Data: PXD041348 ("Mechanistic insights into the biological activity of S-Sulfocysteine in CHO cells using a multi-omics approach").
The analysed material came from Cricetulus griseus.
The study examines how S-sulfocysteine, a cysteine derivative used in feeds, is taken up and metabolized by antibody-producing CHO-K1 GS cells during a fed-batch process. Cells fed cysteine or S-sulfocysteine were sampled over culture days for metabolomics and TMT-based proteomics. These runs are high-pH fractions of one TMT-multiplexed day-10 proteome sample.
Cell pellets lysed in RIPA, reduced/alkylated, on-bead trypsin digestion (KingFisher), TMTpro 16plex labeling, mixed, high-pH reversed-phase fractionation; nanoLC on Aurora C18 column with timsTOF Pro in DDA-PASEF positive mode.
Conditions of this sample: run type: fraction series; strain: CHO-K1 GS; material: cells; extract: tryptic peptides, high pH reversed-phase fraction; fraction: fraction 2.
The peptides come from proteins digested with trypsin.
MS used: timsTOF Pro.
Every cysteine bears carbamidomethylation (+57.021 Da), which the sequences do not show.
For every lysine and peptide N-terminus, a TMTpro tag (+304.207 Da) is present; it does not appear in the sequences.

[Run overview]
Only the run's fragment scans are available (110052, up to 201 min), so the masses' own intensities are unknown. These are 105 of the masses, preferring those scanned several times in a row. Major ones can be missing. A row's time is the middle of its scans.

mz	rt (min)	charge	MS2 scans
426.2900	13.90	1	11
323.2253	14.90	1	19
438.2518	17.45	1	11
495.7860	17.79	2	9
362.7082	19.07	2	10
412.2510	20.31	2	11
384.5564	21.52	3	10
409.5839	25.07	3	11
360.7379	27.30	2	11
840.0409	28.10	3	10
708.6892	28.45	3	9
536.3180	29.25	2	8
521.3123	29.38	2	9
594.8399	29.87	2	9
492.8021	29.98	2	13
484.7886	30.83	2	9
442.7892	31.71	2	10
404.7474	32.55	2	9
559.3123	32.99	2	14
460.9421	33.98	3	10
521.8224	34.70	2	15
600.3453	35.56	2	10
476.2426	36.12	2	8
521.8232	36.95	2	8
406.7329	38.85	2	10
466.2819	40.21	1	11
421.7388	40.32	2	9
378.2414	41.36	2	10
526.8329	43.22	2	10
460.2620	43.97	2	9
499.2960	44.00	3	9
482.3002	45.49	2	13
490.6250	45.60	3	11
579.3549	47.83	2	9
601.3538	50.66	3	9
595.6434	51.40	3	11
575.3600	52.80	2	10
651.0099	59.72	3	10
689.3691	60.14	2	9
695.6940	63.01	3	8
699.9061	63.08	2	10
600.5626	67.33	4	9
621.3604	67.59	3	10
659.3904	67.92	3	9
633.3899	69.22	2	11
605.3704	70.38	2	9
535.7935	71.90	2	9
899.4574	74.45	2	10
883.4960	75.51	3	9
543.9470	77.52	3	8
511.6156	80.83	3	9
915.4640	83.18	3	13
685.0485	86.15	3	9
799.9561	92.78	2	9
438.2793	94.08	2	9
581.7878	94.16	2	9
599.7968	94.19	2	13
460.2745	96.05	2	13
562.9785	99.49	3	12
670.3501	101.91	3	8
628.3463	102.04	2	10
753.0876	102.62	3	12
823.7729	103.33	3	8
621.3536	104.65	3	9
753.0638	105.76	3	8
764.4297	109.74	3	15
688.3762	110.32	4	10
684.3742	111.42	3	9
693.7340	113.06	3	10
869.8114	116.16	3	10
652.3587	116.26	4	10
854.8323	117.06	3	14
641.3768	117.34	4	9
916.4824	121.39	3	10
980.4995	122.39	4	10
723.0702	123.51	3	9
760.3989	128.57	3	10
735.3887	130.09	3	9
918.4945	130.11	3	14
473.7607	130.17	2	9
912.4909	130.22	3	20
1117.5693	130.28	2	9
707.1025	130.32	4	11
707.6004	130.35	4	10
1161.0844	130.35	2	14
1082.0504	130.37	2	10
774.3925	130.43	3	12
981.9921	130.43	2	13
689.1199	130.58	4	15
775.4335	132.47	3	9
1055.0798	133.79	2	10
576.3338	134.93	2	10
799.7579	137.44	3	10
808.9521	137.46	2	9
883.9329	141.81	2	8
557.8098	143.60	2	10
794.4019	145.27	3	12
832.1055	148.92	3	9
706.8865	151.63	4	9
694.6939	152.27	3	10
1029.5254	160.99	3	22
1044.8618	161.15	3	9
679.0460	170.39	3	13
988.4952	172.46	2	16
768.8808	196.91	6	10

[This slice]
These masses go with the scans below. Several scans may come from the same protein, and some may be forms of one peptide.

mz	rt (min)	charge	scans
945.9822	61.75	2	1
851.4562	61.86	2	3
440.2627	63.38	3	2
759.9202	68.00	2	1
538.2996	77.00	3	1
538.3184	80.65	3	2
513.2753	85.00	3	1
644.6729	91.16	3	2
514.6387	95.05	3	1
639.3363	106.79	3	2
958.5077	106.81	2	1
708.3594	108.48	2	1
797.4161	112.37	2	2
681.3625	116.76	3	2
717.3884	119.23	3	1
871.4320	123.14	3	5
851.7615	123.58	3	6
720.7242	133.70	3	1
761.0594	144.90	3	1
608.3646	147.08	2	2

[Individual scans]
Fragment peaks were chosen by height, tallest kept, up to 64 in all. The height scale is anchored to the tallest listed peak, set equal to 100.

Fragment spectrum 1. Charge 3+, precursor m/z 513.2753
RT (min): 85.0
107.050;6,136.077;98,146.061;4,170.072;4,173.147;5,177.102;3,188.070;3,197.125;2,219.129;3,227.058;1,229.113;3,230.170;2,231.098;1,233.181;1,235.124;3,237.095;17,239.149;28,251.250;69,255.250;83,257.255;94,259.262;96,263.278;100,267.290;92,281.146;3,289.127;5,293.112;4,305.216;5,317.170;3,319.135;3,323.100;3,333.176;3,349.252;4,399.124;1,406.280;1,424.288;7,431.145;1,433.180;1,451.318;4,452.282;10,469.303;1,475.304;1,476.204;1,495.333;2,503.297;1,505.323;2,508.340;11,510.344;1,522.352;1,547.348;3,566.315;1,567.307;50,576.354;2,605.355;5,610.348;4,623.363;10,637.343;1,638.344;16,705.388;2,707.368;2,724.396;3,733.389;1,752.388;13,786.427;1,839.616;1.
Ranking:
1. FDANYDGK 99%
Source protein: Microtubule-associated protein RP/EB family member 1 (Mapre1, G3HE84)
Interpreted peaks:
ion	m/z
immonium Y	136.077
b2	567.307
b3	638.344
b4	752.388
y2	508.340
b1	452.282
y3	623.363
a1	424.288
y3-18	605.355
y1	451.318
a3	610.348
a4	724.396
y4	786.427

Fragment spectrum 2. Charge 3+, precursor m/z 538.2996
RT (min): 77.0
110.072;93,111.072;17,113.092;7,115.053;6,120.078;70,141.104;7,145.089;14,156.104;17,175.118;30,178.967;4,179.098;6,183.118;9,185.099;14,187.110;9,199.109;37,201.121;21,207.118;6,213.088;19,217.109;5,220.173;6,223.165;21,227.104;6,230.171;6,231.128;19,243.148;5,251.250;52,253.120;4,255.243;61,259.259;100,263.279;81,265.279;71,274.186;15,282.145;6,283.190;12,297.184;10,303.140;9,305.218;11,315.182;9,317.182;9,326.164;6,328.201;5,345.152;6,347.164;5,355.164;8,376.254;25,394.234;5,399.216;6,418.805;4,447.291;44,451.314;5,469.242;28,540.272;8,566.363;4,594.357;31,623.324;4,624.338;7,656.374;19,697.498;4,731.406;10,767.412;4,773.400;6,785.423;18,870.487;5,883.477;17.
Ranking:
1. AAFHPEVAPDVR 99%
Source protein: Talin 1 (Tln1, A0A8C2QN44)
Interpreted peaks:
ion	m/z
immonium H	110.072
immonium F	120.078
b2	447.291
b3	594.357
y1	175.118
y4-17	469.242
b1	376.254
y6	656.374
y7	785.423
y2	274.186
b4	731.406
y5-17	540.272
a3	566.363
y7-18	767.412

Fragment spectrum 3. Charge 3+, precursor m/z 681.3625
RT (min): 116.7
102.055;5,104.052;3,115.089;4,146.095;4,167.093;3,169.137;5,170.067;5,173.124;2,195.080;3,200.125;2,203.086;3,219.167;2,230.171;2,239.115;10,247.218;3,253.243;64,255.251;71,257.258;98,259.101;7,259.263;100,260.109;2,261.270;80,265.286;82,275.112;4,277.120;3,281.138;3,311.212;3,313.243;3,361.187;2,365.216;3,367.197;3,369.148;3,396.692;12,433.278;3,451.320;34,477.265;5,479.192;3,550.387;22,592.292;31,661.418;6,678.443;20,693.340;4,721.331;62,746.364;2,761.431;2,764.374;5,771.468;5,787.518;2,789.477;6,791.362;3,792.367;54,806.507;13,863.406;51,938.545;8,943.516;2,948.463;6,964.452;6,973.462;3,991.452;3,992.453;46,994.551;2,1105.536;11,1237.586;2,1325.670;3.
Ranking:
1. GDDEAAELMQQVK 99%
Source protein: Microtubule-associated protein RP/EB family member 1 (Mapre1, G3HE84)
Interpreted peaks:
ion	m/z
b4	721.331
b5	792.367
b6	863.406
b7	992.453
y1	451.320
b3	592.292
y2	550.387
y3	678.443
y4	806.507
b8	1105.536
y3-17	661.418
a7	964.452
y4-17	789.477
immonium E	102.055
a5	764.374
b2	477.265
a4	693.340
immonium M	104.052

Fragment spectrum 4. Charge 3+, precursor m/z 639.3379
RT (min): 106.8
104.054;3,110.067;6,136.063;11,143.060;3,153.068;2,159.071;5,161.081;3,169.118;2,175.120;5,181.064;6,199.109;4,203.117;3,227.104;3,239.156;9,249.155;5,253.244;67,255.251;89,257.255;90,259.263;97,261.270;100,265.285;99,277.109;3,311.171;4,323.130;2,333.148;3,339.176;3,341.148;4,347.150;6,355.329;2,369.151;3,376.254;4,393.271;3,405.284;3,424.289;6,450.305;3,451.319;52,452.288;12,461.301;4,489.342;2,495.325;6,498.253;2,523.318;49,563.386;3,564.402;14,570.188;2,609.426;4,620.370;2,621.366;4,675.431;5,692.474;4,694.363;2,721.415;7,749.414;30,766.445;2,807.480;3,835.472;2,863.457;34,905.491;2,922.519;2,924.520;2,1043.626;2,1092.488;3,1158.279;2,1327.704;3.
Ranking:
1. FAPENMDDQIK 99%
Source protein: Complex I assembly factor ACAD9, mitochondrial (Acad9, A0A061IML4)
Interpreted peaks:
ion	m/z
y1	451.319
b2	523.318
b5	863.457
b4	749.414
y2	564.402
b1	452.288
a4	721.415
a2	495.325
a1	424.289
y3-17	675.431
y4	807.480
b7-17	1092.488
immonium M	104.054
b3	620.370
y5	922.519
y5-17	905.491

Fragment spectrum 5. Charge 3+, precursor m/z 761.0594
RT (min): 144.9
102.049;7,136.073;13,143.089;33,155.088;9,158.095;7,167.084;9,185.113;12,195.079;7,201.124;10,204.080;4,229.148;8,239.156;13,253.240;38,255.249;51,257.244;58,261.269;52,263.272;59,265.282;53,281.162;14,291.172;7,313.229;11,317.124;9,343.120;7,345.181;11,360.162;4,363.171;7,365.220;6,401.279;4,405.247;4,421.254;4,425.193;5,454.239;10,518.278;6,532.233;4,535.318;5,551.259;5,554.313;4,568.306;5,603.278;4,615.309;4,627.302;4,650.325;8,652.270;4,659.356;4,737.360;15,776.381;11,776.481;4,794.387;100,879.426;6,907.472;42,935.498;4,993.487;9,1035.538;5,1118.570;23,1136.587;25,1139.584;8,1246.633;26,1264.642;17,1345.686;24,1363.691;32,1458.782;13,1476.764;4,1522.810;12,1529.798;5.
Ranking:
1. TEDSGLQTQVIAAATQCAL 99%
Source protein: Talin 1 (Tln1, A0A8C2QN44)
Interpreted peaks:
ion	m/z
b5	794.387
b6	907.472
b10	1363.691
y12	1246.633
b8	1136.587
b10-18	1345.686
b8-18	1118.570
b9	1264.642
b4	737.360
b11-18	1458.782
b5-18	776.381
b3	650.325
y3	363.171
b12-18	1529.798
b7	1035.538
b11	1476.764

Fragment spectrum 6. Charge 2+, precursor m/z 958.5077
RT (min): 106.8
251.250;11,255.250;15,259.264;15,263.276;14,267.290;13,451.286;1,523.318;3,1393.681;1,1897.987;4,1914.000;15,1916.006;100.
Ranking:
1. FAPENMDDQIK 60%
Source protein: Complex I assembly factor ACAD9, mitochondrial (Acad9, A0A061IML4), if the peptide is right
Interpreted peaks:
ion	m/z
precursor	1916.006
b2	523.318
y9	1393.681

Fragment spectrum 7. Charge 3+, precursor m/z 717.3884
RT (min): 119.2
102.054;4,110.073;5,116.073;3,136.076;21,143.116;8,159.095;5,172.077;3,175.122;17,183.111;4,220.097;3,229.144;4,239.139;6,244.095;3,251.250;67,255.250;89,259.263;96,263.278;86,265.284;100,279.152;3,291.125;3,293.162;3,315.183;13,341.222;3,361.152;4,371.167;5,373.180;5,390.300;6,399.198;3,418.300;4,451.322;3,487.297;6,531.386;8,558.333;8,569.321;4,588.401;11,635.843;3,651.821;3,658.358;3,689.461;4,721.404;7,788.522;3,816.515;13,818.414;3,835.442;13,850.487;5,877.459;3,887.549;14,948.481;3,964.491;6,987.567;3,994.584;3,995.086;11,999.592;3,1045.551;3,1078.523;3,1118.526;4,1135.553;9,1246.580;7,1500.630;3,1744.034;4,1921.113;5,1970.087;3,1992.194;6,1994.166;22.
Ranking:
1. LLGEVAQGNENYAGIAAR 99%
Source protein: Talin 1 (Tln1, A0A8C2QN44)
Interpreted peaks:
ion	m/z
immonium Y	136.076
y1	175.122
b6	887.549
b5	816.515
y8	835.442
b3	588.401
y11	1135.553
y6	558.333
b2	531.386
y7	721.404
y12-17	1246.580
y5	487.297
y9	964.491
a1	390.300
int AQGN	371.167
b1	418.300
immonium E	102.054
y11-17	1118.526
y8-17	818.414
a5	788.522
y10	1078.523

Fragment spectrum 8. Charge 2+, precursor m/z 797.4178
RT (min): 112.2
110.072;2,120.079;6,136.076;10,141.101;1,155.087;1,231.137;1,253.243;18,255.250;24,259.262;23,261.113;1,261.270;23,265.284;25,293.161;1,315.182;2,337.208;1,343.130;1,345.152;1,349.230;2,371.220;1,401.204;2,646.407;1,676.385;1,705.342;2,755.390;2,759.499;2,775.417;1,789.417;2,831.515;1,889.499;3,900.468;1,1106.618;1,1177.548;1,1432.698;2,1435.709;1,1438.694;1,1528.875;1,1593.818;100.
Ranking:
1. LEENVYYFGR 60%
Source protein: Complex I assembly factor ACAD9, mitochondrial (Acad9, A0A061IML4), if the peptide is right
Interpreted peaks:
ion	m/z
precursor	1593.818
immonium Y	136.076
immonium F	120.079
b5	889.499
y5	705.342
b3	676.385

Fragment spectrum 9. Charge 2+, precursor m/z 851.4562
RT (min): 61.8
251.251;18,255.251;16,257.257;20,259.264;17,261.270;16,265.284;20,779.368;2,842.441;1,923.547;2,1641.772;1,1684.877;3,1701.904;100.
Ranking:
1. CAQDLGNSTK 60%
Source protein: Talin 1 (Tln1, A0A8C2QN44), if the peptide is right
Interpreted peaks:
ion	m/z
precursor	1701.904
b4	779.368
y6	923.547
precursor-18^2+	842.441

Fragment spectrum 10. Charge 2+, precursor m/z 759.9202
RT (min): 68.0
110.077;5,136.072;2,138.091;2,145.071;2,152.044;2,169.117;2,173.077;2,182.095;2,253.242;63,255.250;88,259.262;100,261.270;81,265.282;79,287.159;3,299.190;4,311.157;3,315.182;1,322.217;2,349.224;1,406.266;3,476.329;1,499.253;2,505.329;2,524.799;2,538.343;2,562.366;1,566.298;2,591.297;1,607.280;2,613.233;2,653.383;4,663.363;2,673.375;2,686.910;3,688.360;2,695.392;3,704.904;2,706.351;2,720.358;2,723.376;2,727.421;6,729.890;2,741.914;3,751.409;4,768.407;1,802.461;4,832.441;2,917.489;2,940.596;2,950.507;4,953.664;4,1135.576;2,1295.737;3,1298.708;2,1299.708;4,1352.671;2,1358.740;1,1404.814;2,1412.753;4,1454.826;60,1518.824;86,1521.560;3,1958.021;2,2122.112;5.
Ranking:
1. TVM(ox)VDDSK 90%
Source protein: Talin 1 (Tln1, A0A8C2QN44)
Interpreted peaks:
ion	m/z
y3	653.383
precursor-17^2+	751.409
y6-64	950.507
b5-64	802.461
b1	406.266
b2	505.329
y2	538.343
y6-17^2+	499.253
b6-64	917.489
y4	768.407

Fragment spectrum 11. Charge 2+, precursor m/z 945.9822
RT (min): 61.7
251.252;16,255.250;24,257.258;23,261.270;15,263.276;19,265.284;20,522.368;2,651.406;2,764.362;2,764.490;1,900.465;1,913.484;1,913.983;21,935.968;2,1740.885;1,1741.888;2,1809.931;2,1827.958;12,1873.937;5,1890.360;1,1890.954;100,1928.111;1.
Ranking:
1. NCGQM(ox)SEIEAK 90%
Source protein: Talin 1 (Tln1, A0A8C2QN44)
Interpreted peaks:
ion	m/z
precursor	1890.954
precursor-64^2+	913.983
y3	651.406
b4	764.362
y4	764.490

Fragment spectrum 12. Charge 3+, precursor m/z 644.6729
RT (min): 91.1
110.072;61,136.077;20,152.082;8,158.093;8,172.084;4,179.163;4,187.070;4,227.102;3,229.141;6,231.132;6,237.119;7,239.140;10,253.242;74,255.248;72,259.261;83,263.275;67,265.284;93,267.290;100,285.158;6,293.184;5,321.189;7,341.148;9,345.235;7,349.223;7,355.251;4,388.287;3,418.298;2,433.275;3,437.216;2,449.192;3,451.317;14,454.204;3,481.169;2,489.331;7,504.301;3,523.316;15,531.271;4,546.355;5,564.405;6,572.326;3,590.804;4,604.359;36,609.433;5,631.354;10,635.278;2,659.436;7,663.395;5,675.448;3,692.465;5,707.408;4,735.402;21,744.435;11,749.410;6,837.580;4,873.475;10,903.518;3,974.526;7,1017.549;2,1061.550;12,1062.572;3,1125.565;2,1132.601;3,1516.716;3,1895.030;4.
Compared with scan 4, this peptide measures about 16.01 Da heavier. Recurring here: scan 4's b2, b4, y1 and y2.
Ranking:
1. FAPENM(ox)DDQIK 90%
Source protein: Complex I assembly factor ACAD9, mitochondrial (Acad9, A0A061IML4)
Interpreted peaks:
ion	m/z
b2	523.316
y1	451.317
b4	749.410
y2	564.405
y3	692.465
Likely co-fragmented peptide: LADMHSTEISLQQR/3 at m/z 645.01, with b2 489.331, b3 604.359, b4 735.402, y6 744.435, y7 873.475, y8 974.526, y9 1061.550

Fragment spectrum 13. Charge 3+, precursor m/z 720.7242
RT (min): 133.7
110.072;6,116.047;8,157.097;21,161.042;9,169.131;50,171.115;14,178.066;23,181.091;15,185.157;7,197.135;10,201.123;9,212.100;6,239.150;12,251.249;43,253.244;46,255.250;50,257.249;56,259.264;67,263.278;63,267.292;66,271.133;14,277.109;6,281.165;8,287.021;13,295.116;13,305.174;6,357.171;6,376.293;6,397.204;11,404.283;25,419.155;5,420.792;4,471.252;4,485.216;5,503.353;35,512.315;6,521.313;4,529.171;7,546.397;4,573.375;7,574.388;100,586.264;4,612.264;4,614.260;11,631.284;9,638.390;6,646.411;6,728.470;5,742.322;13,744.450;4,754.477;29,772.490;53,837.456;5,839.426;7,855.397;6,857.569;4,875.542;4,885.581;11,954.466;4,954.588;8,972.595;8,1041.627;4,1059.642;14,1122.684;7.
Ranking:
1. VVAPTISSPVCQEQLVE 80%
Source protein: Talin 1 (Tln1, A0A8C2QN44), if the peptide is right
Interpreted peaks:
ion	m/z
b3	574.388
b5	772.490
b2	503.353
b5-18	754.477
b1	404.283
b8	1059.642
int PVCQEQ	742.322
b6	885.581
int PVCQE	614.260
b7-18	954.588
b7	972.595
a1	376.293
int PVCQ	485.216
a3	546.397
y4-17	471.252
b8-18	1041.627

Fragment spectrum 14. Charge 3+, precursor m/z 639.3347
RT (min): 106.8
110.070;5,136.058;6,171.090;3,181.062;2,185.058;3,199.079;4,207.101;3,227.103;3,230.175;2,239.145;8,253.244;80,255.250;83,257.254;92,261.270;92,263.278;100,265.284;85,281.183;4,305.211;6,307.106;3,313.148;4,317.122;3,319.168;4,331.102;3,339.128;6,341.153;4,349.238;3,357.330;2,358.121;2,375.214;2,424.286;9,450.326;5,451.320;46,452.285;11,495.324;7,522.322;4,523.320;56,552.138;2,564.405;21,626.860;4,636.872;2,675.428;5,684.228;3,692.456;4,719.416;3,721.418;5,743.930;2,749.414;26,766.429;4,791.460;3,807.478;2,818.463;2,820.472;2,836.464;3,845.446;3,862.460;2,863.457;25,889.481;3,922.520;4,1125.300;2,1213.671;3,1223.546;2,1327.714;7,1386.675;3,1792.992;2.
The same precursor as scan 4 and at about the same time. The peaks in common include scan 4's b1, b2, b4, b5, y1, y2 and y5.
Ranking:
1. FAPENMDDQIK 90%
Source protein: Complex I assembly factor ACAD9, mitochondrial (Acad9, A0A061IML4)
Interpreted peaks:
ion	m/z
b2	523.320
y1	451.320
b4	749.414
b5	863.457
y2	564.405
b1	452.285
a1	424.286
a2	495.324
a4	721.418
y3-17	675.428
y5	922.520
y3	692.456
b5-18	845.446

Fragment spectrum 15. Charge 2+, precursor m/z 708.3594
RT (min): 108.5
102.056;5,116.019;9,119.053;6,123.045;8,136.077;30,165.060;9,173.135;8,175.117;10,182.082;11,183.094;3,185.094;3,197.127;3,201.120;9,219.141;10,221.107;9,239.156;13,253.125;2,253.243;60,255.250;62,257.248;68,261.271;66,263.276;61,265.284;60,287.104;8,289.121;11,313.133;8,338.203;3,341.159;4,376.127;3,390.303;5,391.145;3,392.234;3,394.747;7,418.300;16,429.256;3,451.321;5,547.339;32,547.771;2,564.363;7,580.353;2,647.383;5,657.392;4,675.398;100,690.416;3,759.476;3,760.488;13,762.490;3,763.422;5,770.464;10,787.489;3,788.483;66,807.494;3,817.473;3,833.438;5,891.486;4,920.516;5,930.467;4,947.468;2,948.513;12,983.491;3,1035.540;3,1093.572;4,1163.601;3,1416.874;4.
Ranking:
1. IEQLCSGAAY 99%
Source protein: Microtubule-associated protein RP/EB family member 1 (Mapre1, G3HE84)
Interpreted peaks:
ion	m/z
b3	675.398
b4	788.483
b2	547.339
immonium Y	136.077
b1	418.300
a4	760.488
b5	948.513
y1	182.082
b4-18	770.464
immonium E	102.056
a5	920.516
a1	390.303
b3-18	657.392
b8	1163.601
b6	1035.540
int CSGA	376.127

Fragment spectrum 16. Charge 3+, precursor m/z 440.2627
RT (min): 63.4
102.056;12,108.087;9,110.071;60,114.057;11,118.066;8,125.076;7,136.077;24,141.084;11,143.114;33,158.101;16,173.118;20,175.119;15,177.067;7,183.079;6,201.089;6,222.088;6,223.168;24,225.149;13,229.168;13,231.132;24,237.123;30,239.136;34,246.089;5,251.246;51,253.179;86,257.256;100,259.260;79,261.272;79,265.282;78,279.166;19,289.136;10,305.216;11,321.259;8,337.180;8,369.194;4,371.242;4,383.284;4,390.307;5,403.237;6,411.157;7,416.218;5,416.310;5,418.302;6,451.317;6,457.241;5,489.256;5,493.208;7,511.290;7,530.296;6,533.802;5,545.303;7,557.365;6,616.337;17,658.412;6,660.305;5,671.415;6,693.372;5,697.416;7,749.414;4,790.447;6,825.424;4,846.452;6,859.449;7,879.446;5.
Ranking:
1. LREAAEGLR 90%
Source protein: Talin 1 (Tln1, A0A8C2QN44)
Interpreted peaks:
ion	m/z
y3^2+	173.118
y6	616.337
y1	175.119
immonium E	102.056
intact tag	305.216
y5	545.303
b1	418.302
b2-17	557.365
y4-17	457.241
a1	390.307

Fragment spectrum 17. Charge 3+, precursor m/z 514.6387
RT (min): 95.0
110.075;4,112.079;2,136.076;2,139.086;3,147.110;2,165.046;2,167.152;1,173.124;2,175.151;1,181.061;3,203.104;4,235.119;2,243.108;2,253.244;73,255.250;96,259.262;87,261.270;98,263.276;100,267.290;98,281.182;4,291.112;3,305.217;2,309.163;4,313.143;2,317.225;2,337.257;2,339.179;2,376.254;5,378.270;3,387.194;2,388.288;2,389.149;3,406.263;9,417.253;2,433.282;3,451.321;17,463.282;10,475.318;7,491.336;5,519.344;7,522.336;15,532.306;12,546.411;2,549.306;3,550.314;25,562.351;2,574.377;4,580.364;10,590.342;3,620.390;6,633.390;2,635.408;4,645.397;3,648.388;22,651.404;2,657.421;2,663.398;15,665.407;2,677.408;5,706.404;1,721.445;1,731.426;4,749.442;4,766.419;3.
Ranking:
1. ASSLIDEAK 85%
Source protein: Talin 1 (Tln1, A0A8C2QN44)
Interpreted peaks:
ion	m/z
b3	550.314
y1	451.321
b4	663.398
b3-18	532.306
b2	463.282
b1	376.254
y4	766.419
b4-18	645.397
y3-18	633.390
y3	651.404

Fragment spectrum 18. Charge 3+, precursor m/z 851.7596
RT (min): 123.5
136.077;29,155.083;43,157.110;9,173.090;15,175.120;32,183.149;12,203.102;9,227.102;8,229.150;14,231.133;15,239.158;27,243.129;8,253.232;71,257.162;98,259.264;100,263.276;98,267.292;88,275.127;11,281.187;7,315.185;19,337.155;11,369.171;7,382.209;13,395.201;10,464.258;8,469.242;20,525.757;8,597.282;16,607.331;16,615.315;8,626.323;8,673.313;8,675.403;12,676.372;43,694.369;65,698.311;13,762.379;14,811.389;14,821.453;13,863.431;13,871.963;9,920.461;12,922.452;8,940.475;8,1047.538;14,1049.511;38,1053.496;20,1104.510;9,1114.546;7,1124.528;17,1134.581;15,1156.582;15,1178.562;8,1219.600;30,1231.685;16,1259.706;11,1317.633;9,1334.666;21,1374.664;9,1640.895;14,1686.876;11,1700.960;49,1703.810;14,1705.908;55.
Ranking:
1. SNTSPEELGPLANQLTSDYGR 99%
Source protein: Talin 1 (Tln1, A0A8C2QN44)
Interpreted peaks:
ion	m/z
b4	694.369
b4-18	676.372
b7	1049.511
y1	175.120
b9	1219.600
immonium Y	136.077
y12	1334.666
y9	1053.496
y10	1124.528
b3	607.331
y7	811.389
y6	698.311
b6	920.461
y3	395.201
y12-17	1317.633
y13-17	1374.664

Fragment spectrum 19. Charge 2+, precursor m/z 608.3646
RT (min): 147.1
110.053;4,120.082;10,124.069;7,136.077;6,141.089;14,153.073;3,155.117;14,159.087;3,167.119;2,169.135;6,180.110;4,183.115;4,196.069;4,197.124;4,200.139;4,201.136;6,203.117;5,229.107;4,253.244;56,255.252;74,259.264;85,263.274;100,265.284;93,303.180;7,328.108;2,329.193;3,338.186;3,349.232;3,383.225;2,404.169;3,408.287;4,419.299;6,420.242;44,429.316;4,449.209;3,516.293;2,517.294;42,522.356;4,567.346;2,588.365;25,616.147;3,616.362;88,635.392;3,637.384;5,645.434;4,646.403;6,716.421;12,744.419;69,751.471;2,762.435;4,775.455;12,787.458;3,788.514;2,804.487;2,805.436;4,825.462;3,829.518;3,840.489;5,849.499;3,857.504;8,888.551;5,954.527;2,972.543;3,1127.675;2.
Ranking:
1. DPVQLNLL 90%
Source protein: Talin 1 (Tln1, A0A8C2QN44)
Interpreted peaks:
ion	m/z
b3	616.362
b4	744.419
b1	420.242
b2	517.294
a3	588.365
a4	716.421
b5	857.504
b6-17	954.527

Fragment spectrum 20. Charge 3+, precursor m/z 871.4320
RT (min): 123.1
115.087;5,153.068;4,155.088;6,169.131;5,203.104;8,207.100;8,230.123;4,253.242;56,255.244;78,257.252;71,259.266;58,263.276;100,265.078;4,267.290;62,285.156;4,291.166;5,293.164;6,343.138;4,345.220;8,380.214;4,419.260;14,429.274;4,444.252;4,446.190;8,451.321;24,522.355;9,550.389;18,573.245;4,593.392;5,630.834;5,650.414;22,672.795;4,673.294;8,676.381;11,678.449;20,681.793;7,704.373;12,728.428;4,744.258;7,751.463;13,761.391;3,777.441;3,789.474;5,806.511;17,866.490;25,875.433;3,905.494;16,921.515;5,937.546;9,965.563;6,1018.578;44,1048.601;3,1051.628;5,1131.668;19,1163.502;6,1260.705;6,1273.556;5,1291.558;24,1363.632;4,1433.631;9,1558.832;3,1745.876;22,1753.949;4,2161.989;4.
Against scan 3, the neutral mass is about 570.21 Da heavier. Shared peaks include scan 3's y1, y2, y3 and y4. Moved by the same mass: that scan's b4 to 1291.558 (b10 here), b6 to 1433.631 (b12 here).
Ranking:
1. NPGMGNGDDEAAELMQQVK 99%
Source protein: Microtubule-associated protein RP/EB family member 1 (Mapre1, G3HE84)
Interpreted peaks:
ion	m/z
b10	1291.558
y1	451.321
y3	678.449
y2	550.389
y4	806.511
b1	419.260
b4	704.373
y5	937.546
b12	1433.631
y4-17	789.474
b10-18	1273.556
b18	2161.989
b6	875.433
b5	761.391
Likely co-fragmented peptide: ELETQLLEQCTVDTGAAK/3 at m/z 872.13, with y2 522.355, y3 593.392, y4 650.414, b3 676.381, y5 751.463, y6 866.490, b5 905.494, y7 965.563, b6 1018.578, b7 1131.668, b8 1260.705

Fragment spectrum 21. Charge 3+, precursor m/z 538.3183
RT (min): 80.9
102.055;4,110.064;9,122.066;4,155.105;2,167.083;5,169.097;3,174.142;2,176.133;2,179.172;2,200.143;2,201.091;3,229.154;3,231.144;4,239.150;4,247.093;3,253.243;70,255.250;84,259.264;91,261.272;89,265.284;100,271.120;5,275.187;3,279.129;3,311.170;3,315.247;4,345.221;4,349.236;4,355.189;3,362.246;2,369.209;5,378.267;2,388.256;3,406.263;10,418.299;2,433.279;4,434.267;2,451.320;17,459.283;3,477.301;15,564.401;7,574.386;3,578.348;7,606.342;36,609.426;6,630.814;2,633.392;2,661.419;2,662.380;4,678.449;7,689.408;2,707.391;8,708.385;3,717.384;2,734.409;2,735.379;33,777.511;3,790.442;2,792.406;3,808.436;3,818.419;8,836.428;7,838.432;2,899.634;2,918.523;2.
Ranking:
1. TAEETVNIK 99%
Source protein: WD repeat-containing protein 47 isoform X1 (Wdr47, A0A9J7F537)
Interpreted peaks:
ion	m/z
b3	606.342
b4	735.379
y1	451.320
b2	477.301
b1	406.263
a4	707.391
b5-18	818.419
a3	578.348
b5	836.428
y3	678.449
y2	564.401
immonium E	102.055
a5	808.436
y4	777.511
b2-18	459.283
a1	378.267
b4-18	717.384
y3-17	661.419

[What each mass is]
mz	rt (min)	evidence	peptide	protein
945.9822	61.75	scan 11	NCGQM(ox)SEIEAK	Tln1
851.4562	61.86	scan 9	CAQDLGNSTK (uncertain)	Tln1, if the peptide is right
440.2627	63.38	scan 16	LREAAEGLR	Tln1
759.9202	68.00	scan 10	TVM(ox)VDDSK	Tln1
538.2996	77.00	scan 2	AAFHPEVAPDVR	Tln1
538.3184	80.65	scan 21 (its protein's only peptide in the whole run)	TAEETVNIK	Wdr47 (rests on one peptide)
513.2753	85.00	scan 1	FDANYDGK	Mapre1
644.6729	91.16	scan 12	FAPENM(ox)DDQIK	Acad9
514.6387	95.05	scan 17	ASSLIDEAK	Tln1
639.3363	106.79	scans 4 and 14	FAPENMDDQIK	Acad9
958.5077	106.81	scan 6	FAPENMDDQIK (uncertain)	Acad9, if the peptide is right
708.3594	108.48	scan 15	IEQLCSGAAY	Mapre1
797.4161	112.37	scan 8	LEENVYYFGR (uncertain)	Acad9, if the peptide is right
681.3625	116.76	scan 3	GDDEAAELMQQVK	Mapre1
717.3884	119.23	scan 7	LLGEVAQGNENYAGIAAR	Tln1
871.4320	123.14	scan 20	NPGMGNGDDEAAELMQQVK	Mapre1
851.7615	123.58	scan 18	SNTSPEELGPLANQLTSDYGR	Tln1
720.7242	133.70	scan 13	VVAPTISSPVCQEQLVE (uncertain)	Tln1, if the peptide is right
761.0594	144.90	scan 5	TEDSGLQTQVIAAATQCAL	Tln1
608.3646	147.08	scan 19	DPVQLNLL	Tln1

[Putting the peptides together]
- Scans 1, 3, 15 and 20: 4 peptides of Microtubule-associated protein RP/EB family member 1 (Mapre1, G3HE84). These scans cover residues 35-44, 115-122 and 183-201 of its 268 residues.
- Scans 2, 5, 7, 10, 11, 16, 17, 18 and 19: 9 peptides of Talin 1 (Tln1, A0A8C2QN44). These scans cover residues 99-106, 208-215, 285-295, 693-711, 890-898, 1105-1122, 1162-1170, 1875-1895 and 2222-2233 of its 2578 residues. Scans 9 and 13 may belong here too.